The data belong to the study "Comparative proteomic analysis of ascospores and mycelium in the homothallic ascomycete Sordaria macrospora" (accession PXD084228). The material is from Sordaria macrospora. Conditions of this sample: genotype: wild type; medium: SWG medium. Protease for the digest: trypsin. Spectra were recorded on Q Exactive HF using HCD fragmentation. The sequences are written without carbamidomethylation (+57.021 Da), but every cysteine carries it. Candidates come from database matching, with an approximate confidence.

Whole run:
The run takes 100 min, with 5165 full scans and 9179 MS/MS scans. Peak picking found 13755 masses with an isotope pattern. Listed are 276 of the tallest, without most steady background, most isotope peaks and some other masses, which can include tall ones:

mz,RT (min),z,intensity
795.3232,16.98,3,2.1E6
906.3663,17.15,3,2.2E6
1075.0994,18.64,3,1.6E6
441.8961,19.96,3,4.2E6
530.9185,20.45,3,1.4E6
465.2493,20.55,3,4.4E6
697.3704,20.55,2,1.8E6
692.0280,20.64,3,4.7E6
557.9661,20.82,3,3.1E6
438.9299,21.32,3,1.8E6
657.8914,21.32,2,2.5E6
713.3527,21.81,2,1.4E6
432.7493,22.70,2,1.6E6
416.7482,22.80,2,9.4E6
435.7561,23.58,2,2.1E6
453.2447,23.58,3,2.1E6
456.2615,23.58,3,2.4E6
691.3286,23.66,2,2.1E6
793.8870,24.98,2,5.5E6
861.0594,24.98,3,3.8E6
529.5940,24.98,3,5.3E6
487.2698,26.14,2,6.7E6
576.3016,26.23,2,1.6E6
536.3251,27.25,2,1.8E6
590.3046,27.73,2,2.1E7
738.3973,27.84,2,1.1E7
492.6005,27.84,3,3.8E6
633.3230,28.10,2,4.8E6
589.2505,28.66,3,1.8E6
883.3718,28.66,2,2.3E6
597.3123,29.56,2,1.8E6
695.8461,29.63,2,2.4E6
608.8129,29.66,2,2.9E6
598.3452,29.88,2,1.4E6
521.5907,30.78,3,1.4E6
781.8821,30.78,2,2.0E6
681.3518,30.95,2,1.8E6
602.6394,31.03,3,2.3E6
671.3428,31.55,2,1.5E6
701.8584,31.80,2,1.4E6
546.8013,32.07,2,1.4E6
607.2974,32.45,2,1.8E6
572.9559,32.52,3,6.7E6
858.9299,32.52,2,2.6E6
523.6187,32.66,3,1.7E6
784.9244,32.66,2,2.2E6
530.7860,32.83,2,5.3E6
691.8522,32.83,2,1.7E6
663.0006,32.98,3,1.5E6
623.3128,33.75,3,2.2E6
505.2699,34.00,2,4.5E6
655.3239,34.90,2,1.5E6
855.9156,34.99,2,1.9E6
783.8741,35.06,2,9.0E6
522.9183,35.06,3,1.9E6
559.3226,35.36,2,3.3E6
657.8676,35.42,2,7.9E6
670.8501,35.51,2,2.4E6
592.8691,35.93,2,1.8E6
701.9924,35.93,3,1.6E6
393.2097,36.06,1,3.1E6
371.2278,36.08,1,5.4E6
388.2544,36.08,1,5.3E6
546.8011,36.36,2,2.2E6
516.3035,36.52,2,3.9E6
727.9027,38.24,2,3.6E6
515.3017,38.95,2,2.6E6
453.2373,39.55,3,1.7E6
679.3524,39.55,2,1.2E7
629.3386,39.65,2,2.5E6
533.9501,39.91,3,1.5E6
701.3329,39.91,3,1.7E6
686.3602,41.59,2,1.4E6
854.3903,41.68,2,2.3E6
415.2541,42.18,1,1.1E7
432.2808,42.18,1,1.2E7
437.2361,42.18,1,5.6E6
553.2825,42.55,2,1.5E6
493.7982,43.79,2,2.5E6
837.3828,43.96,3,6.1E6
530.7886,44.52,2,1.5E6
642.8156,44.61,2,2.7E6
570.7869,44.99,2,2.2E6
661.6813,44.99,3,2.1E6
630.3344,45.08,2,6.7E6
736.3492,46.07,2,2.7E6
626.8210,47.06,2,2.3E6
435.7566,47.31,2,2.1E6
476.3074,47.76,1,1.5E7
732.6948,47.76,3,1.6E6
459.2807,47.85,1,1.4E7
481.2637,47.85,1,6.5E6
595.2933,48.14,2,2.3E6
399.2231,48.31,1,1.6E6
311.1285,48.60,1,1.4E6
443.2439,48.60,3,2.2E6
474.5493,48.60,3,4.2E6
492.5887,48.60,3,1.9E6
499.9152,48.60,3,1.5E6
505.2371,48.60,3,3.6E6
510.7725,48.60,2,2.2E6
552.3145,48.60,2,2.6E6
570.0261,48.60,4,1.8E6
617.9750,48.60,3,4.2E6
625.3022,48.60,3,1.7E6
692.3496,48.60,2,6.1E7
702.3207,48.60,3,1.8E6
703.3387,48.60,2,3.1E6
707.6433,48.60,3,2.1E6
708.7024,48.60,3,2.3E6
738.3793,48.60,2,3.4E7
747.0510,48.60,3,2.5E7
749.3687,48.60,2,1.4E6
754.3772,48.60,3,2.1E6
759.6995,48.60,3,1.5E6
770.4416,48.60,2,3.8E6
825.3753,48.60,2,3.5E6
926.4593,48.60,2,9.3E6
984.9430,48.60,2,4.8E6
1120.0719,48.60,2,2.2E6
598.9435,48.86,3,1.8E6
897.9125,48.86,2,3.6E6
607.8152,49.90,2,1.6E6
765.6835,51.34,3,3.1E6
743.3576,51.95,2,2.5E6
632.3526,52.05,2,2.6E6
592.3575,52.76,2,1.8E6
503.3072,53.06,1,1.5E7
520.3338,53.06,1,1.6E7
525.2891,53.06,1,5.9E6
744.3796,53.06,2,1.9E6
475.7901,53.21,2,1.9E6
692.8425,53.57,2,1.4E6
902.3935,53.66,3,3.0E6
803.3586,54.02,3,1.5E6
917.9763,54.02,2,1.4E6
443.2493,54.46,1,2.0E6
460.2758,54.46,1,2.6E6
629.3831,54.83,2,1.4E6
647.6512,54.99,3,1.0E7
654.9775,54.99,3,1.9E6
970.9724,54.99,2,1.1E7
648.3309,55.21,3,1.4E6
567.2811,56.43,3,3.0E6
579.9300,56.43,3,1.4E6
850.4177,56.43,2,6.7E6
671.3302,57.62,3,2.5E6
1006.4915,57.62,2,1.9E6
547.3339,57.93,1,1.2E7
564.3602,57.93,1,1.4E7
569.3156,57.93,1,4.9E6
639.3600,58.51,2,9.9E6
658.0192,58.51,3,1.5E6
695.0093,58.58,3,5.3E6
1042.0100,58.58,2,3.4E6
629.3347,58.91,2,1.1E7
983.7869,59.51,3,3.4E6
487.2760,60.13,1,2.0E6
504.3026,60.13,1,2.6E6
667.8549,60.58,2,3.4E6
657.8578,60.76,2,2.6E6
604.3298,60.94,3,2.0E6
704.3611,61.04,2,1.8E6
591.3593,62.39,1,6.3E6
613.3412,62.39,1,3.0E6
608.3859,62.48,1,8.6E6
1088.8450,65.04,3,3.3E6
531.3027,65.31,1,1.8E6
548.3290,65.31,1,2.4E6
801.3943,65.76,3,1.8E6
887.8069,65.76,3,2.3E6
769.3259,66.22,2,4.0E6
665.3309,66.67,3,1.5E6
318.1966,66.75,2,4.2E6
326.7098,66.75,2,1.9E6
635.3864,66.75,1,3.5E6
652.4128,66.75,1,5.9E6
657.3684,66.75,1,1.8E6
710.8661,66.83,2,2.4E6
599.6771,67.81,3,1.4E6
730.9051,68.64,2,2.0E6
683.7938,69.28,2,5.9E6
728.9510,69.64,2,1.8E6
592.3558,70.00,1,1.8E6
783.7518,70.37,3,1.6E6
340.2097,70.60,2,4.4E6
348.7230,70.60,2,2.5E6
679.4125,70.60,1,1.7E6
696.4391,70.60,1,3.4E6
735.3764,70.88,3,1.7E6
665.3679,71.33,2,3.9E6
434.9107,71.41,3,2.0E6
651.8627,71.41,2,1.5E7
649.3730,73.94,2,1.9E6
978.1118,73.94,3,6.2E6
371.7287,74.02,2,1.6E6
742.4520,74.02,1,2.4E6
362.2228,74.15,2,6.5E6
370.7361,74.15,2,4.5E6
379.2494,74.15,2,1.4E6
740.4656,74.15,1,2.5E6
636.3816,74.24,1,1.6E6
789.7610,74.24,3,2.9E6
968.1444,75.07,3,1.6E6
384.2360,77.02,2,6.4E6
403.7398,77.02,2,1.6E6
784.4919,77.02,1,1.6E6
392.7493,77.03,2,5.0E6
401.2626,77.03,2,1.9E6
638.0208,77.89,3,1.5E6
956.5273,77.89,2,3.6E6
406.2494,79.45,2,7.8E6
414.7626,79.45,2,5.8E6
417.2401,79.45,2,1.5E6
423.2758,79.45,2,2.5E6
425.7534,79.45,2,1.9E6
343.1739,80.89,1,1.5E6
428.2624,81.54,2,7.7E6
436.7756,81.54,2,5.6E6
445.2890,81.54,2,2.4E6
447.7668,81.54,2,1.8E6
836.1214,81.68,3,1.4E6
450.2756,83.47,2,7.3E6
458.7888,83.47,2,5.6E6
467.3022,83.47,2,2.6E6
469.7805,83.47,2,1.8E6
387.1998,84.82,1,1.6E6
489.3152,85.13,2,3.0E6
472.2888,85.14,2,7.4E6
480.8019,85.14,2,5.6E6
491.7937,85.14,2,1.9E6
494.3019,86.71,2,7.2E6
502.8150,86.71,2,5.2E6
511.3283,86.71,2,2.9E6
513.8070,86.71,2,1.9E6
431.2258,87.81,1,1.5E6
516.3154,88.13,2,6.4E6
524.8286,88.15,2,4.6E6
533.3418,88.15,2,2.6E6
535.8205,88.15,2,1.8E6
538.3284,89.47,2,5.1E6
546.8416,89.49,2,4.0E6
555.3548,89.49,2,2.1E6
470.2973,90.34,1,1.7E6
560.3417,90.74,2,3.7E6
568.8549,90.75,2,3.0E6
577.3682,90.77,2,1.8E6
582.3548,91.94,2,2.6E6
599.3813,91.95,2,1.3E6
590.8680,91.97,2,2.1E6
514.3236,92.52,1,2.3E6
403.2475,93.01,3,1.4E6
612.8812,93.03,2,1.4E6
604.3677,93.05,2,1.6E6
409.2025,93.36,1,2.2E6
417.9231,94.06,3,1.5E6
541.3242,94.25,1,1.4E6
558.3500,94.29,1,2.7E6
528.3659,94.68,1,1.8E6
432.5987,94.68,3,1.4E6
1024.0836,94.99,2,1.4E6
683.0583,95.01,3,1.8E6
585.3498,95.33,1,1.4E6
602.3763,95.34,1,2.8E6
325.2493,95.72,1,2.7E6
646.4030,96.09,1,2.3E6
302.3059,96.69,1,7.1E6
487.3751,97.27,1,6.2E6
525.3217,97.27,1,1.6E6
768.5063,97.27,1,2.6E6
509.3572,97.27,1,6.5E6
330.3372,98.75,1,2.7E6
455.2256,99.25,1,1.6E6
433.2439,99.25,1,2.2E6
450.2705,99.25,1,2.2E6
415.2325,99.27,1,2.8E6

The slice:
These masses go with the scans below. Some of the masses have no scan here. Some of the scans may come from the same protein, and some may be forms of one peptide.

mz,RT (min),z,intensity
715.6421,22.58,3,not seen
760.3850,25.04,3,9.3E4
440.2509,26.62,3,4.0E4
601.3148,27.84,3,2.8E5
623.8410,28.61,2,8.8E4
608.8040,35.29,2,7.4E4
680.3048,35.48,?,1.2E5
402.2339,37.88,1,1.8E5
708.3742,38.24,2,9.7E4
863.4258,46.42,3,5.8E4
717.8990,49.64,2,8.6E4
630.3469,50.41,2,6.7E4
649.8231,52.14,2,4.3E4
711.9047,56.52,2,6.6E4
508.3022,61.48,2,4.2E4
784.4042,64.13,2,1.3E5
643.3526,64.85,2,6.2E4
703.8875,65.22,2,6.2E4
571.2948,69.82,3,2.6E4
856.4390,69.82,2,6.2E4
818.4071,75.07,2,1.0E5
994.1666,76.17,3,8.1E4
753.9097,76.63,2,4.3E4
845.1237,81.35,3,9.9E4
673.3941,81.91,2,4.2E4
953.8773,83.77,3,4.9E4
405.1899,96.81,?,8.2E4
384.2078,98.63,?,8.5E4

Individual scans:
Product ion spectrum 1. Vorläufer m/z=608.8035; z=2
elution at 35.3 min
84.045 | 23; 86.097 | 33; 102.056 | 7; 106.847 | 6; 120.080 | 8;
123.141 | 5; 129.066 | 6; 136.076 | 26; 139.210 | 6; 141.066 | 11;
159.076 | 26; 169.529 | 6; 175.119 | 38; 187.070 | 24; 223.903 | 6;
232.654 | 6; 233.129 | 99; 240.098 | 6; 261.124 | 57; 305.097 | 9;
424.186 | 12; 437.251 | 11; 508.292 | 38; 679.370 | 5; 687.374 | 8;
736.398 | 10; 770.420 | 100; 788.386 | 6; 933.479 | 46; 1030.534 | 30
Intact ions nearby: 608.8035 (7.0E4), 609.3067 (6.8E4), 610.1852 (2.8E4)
Leading candidate: GEPYYVAYVR
Confidence in the match: confident, 99%
Peak labels: 84.045 is immonium E-H2O; 102.056 is immonium E; 136.076 is immonium Y; 159.076 is a2; 175.119 is y1; 187.070 is b2; 233.129 is int(PY-CO); 261.124 is int(PY); 424.186 is int(PYY); 437.251 is y3; 508.292 is y4; 770.420 is y6; 933.479 is y7; 1030.534 is y8

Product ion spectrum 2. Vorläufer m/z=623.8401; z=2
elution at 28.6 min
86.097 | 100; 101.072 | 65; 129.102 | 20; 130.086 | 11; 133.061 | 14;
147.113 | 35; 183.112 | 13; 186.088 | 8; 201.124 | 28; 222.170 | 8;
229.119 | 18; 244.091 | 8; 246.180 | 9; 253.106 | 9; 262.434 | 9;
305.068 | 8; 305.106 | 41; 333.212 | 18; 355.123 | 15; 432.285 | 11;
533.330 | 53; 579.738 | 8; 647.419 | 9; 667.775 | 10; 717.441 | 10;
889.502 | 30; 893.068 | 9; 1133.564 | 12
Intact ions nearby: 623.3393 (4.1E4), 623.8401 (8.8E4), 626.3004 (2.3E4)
Leading candidate: LDQGDAITVSVK via the M+1 peak
Confidence in the match: confident, 98%
Peak labels: 86.097 is immonium L/I; 101.072 is immonium Q; 129.102 is y1-H2O; 130.086 is y1-NH3; 147.113 is y1; 186.088 is int(QG); 201.124 is a2; 229.119 is b2; 244.091 is int(DQ); 246.180 is y2; 333.212 is y3; 432.285 is y4; 533.330 is y5; 717.441 is y7; 889.502 is y9

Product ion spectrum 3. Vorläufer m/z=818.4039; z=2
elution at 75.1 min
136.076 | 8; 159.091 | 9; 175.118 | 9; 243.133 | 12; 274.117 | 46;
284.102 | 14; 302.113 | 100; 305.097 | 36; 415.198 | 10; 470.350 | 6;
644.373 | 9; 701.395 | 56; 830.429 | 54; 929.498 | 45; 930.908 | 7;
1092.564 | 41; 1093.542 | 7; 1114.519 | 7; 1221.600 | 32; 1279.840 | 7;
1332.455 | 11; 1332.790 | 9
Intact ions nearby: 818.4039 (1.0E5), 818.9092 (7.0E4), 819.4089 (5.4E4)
Leading candidate: DWIEYVEGPLSATR
Confidence in the match: confident, 99%
Peak labels: 136.076 is immonium Y; 159.091 is immonium W; 175.118 is y1; 243.133 is int(IE); 274.117 is a2; 284.102 is b2-H2O; 302.113 is b2; 415.198 is b3; 644.373 is y6; 701.395 is y7; 830.429 is y8; 929.498 is y9; 1092.564 is y10; 1221.600 is y11

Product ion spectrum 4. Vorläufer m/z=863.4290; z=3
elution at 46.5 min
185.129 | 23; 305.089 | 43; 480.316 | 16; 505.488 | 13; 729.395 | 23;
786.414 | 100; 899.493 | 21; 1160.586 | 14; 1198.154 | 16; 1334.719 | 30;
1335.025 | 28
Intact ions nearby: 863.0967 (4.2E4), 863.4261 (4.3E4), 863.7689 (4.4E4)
Leading candidate: AIITVSAN[Deamidated]ASQNEQTCIGPNELTR
Confidence in the match: doubtful, 15%
Other candidates: AIITVSANASQN[Deamidated]EQTCIGPNELTR (doubtful, 15%); AIITVSANASQNEQTCIGPNELTR via the M+1 peak (doubtful, 15%); something unlisted (tentative, 55%)
Either deamidation, or the instrument picked a heavier isotope.
Peak labels, taking the likeliest candidate: 185.129 is b2; 480.316 is b5-H2O; 729.395 is y6; 786.414 is y7; 899.493 is y8; 1160.586 is y10

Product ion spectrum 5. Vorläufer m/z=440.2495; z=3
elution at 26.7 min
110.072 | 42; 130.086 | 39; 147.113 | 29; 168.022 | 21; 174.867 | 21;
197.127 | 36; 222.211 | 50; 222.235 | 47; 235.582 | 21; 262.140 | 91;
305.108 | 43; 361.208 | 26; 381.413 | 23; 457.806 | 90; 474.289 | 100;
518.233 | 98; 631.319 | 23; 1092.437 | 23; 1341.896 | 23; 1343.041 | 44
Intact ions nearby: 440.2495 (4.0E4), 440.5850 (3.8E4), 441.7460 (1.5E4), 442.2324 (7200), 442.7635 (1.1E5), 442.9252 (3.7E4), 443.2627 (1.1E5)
Leading candidate: EAPHTLPVIVDK
Confidence in the match: fairly confident, 90%
Peak labels: 110.072 is immonium H; 130.086 is y1-NH3; 147.113 is y1; 197.127 is int(PV); 262.140 is y2; 361.208 is y3; 474.289 is y4; 518.233 is b5-H2O; 631.319 is b6-H2O

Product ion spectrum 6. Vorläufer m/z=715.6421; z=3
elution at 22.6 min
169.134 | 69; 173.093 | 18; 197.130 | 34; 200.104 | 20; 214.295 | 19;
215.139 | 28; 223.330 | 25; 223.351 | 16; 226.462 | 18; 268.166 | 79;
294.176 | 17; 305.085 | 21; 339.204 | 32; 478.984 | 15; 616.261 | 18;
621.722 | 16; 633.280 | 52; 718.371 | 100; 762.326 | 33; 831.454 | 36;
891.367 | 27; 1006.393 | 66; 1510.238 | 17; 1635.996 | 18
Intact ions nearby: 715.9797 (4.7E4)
Leading candidate: LEPVAAAENDEDEEDENQK
Confidence in the match: tentative, 60%
Other candidates: something unlisted (tentative, 40%)
Peak labels: 215.139 is a2; 268.166 is int(PVA); 339.204 is int(PVAA); 616.261 is y5-NH3; 633.280 is y5; 762.326 is y6; 891.367 is y7; 1006.393 is y8

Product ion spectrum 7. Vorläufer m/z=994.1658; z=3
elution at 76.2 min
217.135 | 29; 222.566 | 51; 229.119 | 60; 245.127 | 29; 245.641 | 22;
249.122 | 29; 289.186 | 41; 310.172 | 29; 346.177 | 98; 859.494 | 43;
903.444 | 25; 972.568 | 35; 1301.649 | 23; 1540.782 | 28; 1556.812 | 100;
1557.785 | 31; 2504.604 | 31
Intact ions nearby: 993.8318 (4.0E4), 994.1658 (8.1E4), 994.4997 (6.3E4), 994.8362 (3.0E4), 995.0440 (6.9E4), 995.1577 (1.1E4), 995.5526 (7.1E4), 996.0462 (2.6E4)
Leading candidate: EVVESSATSSTPFTPTEQELDTLAGLAAK via the M+1 peak
Confidence in the match: tentative, 60%
Other candidates: something unlisted (tentative, 40%)
Peak labels: 217.135 is int(PF-CO); 229.119 is b2; 245.127 is int(PF); 249.122 is int(FT); 289.186 is y3; 310.172 is b3-H2O; 346.177 is int(TPF); 859.494 is y9; 972.568 is y10; 1556.812 is y15

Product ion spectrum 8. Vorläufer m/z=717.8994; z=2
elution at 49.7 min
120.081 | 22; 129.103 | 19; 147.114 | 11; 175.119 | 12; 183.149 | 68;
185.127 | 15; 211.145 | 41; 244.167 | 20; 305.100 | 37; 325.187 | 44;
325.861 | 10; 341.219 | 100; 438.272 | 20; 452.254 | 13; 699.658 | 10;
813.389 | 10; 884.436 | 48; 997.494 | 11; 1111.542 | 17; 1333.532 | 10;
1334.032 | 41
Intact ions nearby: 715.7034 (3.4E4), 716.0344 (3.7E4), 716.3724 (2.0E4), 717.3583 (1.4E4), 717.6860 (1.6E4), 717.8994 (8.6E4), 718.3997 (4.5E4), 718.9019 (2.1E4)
Leading candidate: IPLNIALDDEPPK
Confidence in the match: confident, 99%
Peak labels: 129.103 is y1-H2O; 147.114 is y1; 183.149 is a2; 185.127 is int(IA); 211.145 is b2; 244.167 is y2; 325.187 is int(PLN); 341.219 is y3; 438.272 is b4; 452.254 is y4-H2O; 813.389 is y7; 884.436 is y8

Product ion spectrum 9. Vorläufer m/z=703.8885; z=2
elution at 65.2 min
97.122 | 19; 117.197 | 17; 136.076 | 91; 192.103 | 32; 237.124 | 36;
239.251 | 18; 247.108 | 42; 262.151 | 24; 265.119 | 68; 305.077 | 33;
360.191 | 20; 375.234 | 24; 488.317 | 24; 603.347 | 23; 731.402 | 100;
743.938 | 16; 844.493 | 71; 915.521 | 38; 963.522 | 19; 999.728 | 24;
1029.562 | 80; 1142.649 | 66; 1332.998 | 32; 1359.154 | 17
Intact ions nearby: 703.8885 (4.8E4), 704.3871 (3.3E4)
Leading candidate: YTLNALQDILSR
Confidence in the match: confident, 99%
Peak labels: 136.076 is immonium Y; 237.124 is a2; 247.108 is b2-H2O; 262.151 is y2; 265.119 is b2; 360.191 is b3-H2O; 375.234 is y3; 488.317 is y4; 603.347 is y5; 731.402 is y6; 844.493 is y7; 915.521 is y8; 1029.562 is y9; 1142.649 is y10

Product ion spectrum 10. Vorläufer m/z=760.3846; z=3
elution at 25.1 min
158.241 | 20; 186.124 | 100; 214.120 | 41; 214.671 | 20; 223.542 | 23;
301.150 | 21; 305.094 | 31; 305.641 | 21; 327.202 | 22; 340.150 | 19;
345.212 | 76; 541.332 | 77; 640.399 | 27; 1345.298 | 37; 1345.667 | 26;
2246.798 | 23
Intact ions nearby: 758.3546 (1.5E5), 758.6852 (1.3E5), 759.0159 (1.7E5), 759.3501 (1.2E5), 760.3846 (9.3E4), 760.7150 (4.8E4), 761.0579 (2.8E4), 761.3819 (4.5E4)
Leading candidate: NVSSTSQASTASASTTSAVPVPTK
Confidence in the match: tentative, 60%
Other candidates: something unlisted (tentative, 40%)
Peak labels: 186.124 is a2; 214.120 is b2; 301.150 is b3; 327.202 is y3-H2O; 345.212 is y3; 541.332 is y5; 640.399 is y6

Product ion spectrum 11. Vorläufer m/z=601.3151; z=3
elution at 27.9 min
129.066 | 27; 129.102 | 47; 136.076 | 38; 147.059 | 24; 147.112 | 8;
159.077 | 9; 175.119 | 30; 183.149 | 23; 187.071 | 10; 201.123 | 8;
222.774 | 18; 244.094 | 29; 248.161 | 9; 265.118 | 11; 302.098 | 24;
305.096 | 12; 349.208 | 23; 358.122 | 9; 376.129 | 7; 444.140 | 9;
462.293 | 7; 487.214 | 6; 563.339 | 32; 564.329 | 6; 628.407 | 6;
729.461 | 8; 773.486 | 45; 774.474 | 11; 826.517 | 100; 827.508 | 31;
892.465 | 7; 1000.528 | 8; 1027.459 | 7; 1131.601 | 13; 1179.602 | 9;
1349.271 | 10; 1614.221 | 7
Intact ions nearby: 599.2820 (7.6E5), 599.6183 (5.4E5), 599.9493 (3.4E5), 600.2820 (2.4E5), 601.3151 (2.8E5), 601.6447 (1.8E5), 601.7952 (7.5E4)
Leading candidate: GADADIKDNEPITLTTK
Confidence in the match: confident, 99%
Peak labels: 129.066 is b2; 129.102 is y1-H2O; 147.112 is y1; 244.094 is b3; 248.161 is y2; 302.098 is int(DAD); 349.208 is y3; 462.293 is y4; 487.214 is int(KDNE); 563.339 is y5; 773.486 is y7; 1131.601 is y10

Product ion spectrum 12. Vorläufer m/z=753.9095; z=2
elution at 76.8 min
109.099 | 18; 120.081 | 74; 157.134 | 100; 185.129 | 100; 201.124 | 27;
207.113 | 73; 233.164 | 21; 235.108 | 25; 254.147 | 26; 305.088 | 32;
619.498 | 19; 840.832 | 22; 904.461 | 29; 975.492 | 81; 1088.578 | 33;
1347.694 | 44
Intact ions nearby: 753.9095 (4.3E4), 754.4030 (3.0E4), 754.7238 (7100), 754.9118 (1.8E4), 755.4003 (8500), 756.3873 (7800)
Leading candidate: ALSFLADTLEALDK
Confidence in the match: fairly confident, 90%
Peak labels: 120.081 is immonium F; 157.134 is a2; 185.129 is b2; 201.124 is int(LS); 207.113 is int(SF-CO); 235.108 is int(SF); 254.147 is b3-H2O; 904.461 is y8; 975.492 is y9; 1088.578 is y10

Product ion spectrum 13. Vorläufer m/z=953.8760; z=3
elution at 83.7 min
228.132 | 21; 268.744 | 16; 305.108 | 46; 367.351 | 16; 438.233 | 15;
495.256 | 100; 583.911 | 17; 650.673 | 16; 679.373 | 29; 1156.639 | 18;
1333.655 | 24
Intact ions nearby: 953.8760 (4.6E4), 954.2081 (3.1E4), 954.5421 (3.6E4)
Leading candidate: [Gln->pyro-Glu]-QVVQGLALLATQQTLRPDGQISLLASR
Confidence in the match: tentative, 60%
Other candidates: something unlisted (tentative, 40%)
Peak labels: 228.132 is int(VQ); 438.233 is b4; 495.256 is b5; 679.373 is b7; 1156.639 is y11

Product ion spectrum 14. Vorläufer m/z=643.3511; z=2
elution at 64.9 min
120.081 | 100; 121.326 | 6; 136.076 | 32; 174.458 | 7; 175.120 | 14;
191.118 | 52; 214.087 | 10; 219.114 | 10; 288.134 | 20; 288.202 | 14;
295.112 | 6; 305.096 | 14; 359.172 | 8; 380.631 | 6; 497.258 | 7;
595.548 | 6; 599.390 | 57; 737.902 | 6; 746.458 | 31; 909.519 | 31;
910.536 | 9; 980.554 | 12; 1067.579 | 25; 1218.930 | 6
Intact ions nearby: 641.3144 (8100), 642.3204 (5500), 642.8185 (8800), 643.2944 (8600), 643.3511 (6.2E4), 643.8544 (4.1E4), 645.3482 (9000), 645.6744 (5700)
Leading candidate: AFSAYFPITLR
Confidence in the match: confident, 99%
Peak labels: 120.081 is immonium F; 136.076 is immonium Y; 175.120 is y1; 191.118 is a2; 219.114 is b2; 288.134 is b3-H2O; 288.202 is y2; 359.172 is b4-H2O; 599.390 is y5; 746.458 is y6; 909.519 is y7; 980.554 is y8; 1067.579 is y9

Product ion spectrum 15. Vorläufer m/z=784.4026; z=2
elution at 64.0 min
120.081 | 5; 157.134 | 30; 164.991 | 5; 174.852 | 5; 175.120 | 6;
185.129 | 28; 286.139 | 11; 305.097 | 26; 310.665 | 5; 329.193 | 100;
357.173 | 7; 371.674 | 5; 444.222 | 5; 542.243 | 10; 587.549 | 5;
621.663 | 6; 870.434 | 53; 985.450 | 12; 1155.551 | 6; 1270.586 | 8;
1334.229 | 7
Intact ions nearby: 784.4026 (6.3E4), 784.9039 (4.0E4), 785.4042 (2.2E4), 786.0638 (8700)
Leading candidate: ALLDGLDPSELDPGR
Confidence in the match: confident, 99%
Peak labels: 157.134 is a2; 175.120 is y1; 185.129 is b2; 286.139 is int(LDG); 329.193 is y3; 444.222 is y4; 542.243 is int(PSELD); 870.434 is y8; 985.450 is y9; 1155.551 is y11; 1270.586 is y12

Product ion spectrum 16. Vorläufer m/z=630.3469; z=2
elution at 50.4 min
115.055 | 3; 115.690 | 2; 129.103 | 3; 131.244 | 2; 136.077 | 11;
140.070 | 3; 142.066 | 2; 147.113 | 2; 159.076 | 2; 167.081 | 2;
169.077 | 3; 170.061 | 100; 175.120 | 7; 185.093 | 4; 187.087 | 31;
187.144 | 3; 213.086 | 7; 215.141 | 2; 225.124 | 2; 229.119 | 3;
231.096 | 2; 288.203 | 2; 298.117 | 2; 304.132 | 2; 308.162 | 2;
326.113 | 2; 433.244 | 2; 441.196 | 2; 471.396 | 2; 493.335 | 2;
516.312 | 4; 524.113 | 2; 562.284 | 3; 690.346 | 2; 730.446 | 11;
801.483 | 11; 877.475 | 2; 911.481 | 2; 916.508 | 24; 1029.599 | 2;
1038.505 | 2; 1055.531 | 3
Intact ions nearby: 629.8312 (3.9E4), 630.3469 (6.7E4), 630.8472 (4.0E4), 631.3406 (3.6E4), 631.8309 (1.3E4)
Leading candidate: ETIDATLEVLR
Confidence in the match: confident, 99%
Peak labels: 175.120 is y1; 213.086 is b2-H2O; 231.096 is b2; 288.203 is y2; 441.196 is b4-H2O; 516.312 is y4; 730.446 is y6; 801.483 is y7; 916.508 is y8; 1029.599 is y9

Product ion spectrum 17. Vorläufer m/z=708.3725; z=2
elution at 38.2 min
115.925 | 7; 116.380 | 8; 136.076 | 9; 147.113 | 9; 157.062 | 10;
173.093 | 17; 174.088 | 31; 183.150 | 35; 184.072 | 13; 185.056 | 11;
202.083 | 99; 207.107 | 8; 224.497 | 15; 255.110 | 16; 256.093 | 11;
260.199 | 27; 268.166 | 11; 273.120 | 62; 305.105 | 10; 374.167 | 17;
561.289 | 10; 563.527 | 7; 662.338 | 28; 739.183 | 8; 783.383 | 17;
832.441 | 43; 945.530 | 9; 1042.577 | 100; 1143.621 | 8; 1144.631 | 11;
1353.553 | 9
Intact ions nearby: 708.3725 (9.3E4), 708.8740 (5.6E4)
Leading candidate: NSATPIGITADDLK
Confidence in the match: confident, 99%
Peak labels: 147.113 is y1; 173.093 is int(AT); 174.088 is a2; 184.072 is b2-H2O; 185.056 is b2-NH3; 202.083 is b2; 255.110 is b3-H2O; 256.093 is b3-NH3; 260.199 is y2; 268.166 is int(PIG); 273.120 is b3; 374.167 is b4; 561.289 is y5; 662.338 is y6; 832.441 is y8; 945.530 is y9; 1042.577 is y10; 1143.621 is y11

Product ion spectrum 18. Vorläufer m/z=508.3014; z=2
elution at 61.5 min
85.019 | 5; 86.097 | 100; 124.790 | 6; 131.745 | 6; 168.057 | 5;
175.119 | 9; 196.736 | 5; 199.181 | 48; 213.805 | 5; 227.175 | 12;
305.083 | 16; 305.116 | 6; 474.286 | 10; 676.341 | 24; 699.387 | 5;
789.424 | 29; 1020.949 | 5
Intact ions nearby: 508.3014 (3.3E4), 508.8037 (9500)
Leading candidate: ILISDWLR
Confidence in the match: confident, 98%
Peak labels: 86.097 is immonium L/I; 175.119 is y1; 199.181 is a2; 227.175 is b2; 474.286 is y3; 676.341 is y5; 789.424 is y6

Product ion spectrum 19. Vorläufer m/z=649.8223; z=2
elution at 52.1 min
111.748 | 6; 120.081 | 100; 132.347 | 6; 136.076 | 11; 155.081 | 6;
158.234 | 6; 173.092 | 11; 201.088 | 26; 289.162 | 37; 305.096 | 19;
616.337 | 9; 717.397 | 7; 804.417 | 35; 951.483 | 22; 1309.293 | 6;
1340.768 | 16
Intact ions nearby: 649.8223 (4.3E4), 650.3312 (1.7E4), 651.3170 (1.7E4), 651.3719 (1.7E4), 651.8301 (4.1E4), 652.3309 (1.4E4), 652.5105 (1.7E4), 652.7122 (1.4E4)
Leading candidate: EAFFSTLVDNR
Confidence in the match: confident, 99%
Peak labels: 120.081 is immonium F; 173.092 is a2; 201.088 is b2; 289.162 is y2; 616.337 is y5; 717.397 is y6; 804.417 is y7; 951.483 is y8

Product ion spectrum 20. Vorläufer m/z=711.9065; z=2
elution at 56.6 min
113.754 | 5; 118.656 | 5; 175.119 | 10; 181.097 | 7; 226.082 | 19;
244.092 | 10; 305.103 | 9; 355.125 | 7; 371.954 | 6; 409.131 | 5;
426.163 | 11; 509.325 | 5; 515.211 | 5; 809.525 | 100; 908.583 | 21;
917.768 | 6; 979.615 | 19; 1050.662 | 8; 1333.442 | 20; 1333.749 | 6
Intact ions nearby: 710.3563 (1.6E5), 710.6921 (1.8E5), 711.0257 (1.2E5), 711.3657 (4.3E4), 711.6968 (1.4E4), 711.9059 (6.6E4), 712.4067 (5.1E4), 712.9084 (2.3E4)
Leading candidate: ENEAAVPIPLITR
Confidence in the match: confident, 99%
Peak labels: 175.119 is y1; 226.082 is b2-H2O; 244.092 is b2; 355.125 is b3-H2O; 426.163 is b4-H2O; 515.211 is b5; 809.525 is y7; 908.583 is y8; 979.615 is y9; 1050.662 is y10

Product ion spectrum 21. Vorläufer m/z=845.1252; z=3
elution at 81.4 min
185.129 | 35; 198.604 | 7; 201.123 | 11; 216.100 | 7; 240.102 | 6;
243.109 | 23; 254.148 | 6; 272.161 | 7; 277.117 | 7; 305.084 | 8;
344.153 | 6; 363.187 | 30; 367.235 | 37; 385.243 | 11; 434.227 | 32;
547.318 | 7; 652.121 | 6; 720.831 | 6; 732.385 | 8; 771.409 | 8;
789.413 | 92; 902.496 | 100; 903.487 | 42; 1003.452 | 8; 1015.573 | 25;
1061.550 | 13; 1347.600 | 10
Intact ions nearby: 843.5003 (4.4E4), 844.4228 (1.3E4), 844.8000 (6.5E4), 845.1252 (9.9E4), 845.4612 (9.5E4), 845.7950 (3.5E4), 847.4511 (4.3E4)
Leading candidate: LAISLFETADITNQIIGGQLASEK via the M+1 peak
Confidence in the match: fairly confident, 85%
Other candidates: something unlisted (doubtful, 15%)
Peak labels: 185.129 is b2; 201.123 is int(IS); 216.100 is int(TN); 243.109 is int(NQ); 254.148 is int(AIS-H2O); 272.161 is int(AIS); 277.117 is int(FE); 363.187 is y3; 367.235 is b4-H2O; 385.243 is b4; 434.227 is y4; 547.318 is y5; 732.385 is y7; 771.409 is y8-H2O; 789.413 is y8; 902.496 is y9; 1015.573 is y10; 1061.550 is b10

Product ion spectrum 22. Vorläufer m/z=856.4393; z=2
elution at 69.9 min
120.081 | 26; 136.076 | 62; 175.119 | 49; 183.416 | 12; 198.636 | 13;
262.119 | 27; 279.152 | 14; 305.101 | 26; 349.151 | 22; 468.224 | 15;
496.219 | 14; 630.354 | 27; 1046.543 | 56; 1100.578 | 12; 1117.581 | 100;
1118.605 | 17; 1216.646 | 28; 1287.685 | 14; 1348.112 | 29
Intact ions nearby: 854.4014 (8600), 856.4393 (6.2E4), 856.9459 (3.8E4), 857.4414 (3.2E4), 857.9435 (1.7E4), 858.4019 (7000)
Leading candidate: FGGYAVASTIDNILDR
Confidence in the match: fairly confident, 90%
Peak labels: 120.081 is immonium F; 136.076 is immonium Y; 175.119 is y1; 262.119 is b3; 349.151 is int(GGYA); 468.224 is a5; 496.219 is b5; 630.354 is y5; 1046.543 is y9; 1117.581 is y10; 1216.646 is y11; 1287.685 is y12

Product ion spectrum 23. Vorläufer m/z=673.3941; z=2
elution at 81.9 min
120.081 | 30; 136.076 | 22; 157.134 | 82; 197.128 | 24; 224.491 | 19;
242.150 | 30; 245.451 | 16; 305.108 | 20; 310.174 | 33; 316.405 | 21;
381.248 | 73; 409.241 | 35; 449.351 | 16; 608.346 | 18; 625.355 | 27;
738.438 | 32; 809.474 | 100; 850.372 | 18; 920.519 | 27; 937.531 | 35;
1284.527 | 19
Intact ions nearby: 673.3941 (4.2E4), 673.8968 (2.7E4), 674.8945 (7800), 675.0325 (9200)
Leading candidate: [Gln->pyro-Glu]-QIAIQALTTLYK
Confidence in the match: fairly confident, 90%
Peak labels: 136.076 is immonium Y; 197.128 is a2; 242.150 is int(IQ); 310.174 is y2; 381.248 is a4; 409.241 is b4; 608.346 is b6; 625.355 is y5; 738.438 is y6; 809.474 is y7; 937.531 is y8

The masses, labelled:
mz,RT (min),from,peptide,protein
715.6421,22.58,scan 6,LEPVAAAENDEDEEDENQK (uncertain),"Uncharacterized protein (A0A8S8ZFK3), if the peptide is right"
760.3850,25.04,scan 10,NVSSTSQASTASASTTSAVPVPTK (uncertain),"TOG domain-containing protein (A0A8S9A486), if the peptide is right"
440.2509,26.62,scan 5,EAPHTLPVIVDK,TOG domain-containing protein (A0A8S9A486)
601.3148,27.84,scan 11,GADADIKDNEPITLTTK,Coatomer subunit beta' (A0A8S8ZFS9)
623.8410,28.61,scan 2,LDQGDAITVSVK via the M+1 peak,MMS19 nucleotide excision repair protein (A0A8S9A410)
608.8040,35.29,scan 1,GEPYYVAYVR,ubiquitinyl hydrolase 1 (A0A8S9A009)
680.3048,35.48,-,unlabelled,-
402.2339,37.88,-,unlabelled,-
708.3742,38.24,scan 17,NSATPIGITADDLK,MMS19 nucleotide excision repair protein (A0A8S9A410)
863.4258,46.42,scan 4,AIITVSAN[Deamidated]ASQNEQTCIGPNELTR (only a guess),"Uncharacterized protein (A0A8S8ZFK3), if the peptide is right"
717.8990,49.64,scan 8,IPLNIALDDEPPK,MMS19 nucleotide excision repair protein (A0A8S9A410)
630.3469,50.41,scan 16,ETIDATLEVLR,MMS19 nucleotide excision repair protein (A0A8S9A410)
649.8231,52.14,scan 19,EAFFSTLVDNR,ubiquitinyl hydrolase 1 (A0A8S9A009)
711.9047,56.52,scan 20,ENEAAVPIPLITR,ubiquitinyl hydrolase 1 (A0A8S9A009)
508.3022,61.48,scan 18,ILISDWLR,ubiquitinyl hydrolase 1 (A0A8S9A009)
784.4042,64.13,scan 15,ALLDGLDPSELDPGR,ubiquitinyl hydrolase 1 (A0A8S9A009)
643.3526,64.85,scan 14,AFSAYFPITLR,MMS19 nucleotide excision repair protein (A0A8S9A410)
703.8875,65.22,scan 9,YTLNALQDILSR,MMS19 nucleotide excision repair protein (A0A8S9A410)
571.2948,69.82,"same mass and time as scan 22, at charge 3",FGGYAVASTIDNILDR,Uncharacterized protein (A0A8S8ZFK3)
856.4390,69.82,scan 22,FGGYAVASTIDNILDR,Uncharacterized protein (A0A8S8ZFK3)
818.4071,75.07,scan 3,DWIEYVEGPLSATR,Uncharacterized protein (A0A8S8ZFK3)
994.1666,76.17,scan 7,EVVESSATSSTPFTPTEQELDTLAGLAAK via the M+1 peak (uncertain),"TOG domain-containing protein (A0A8S9A486), if the peptide is right"
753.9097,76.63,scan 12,ALSFLADTLEALDK,MMS19 nucleotide excision repair protein (A0A8S9A410)
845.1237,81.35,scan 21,LAISLFETADITNQIIGGQLASEK via the M+1 peak,Uncharacterized protein (A0A8S8ZFK3)
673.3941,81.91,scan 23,[Gln->pyro-Glu]-QIAIQALTTLYK,TOG domain-containing protein (A0A8S9A486)
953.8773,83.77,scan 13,[Gln->pyro-Glu]-QVVQGLALLATQQTLRPDGQISLLASR (uncertain),"MMS19 nucleotide excision repair protein (A0A8S9A410), if the peptide is right"
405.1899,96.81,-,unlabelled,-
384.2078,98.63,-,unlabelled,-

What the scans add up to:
- Scans 1, 15, 18, 19 and 20: 5 peptides of ubiquitinyl hydrolase 1 (SMACR_08750, A0A8S9A009). These scans cover residues 320-327, 621-635, 842-852, 976-988 and 1152-1161 of its 1205 residues.
- Scans 2, 8, 9, 12, 14, 16 and 17: 7 peptides of MMS19 nucleotide excision repair protein (SMACR_00240, A0A8S9A410). These scans cover residues 80-93, 237-261, 286-297, 340-350, 596-607 and 616-628 of its 1170 residues. Scan 13 may belong here too.
- Scans 3, 21 and 22: 3 peptides of Uncharacterized protein (SMACR_06020, A0A8S8ZFK3). These scans cover residues 5-20, 726-749 and 795-808 of its 1108 residues. Scans 4 and 6 may belong here too.
- Scans 5 and 23: 2 peptides of TOG domain-containing protein (SMACR_00859, A0A8S9A486). These scans cover residues 91-102 and 112-123 of its 1135 residues. Scans 7 and 10 may belong here too.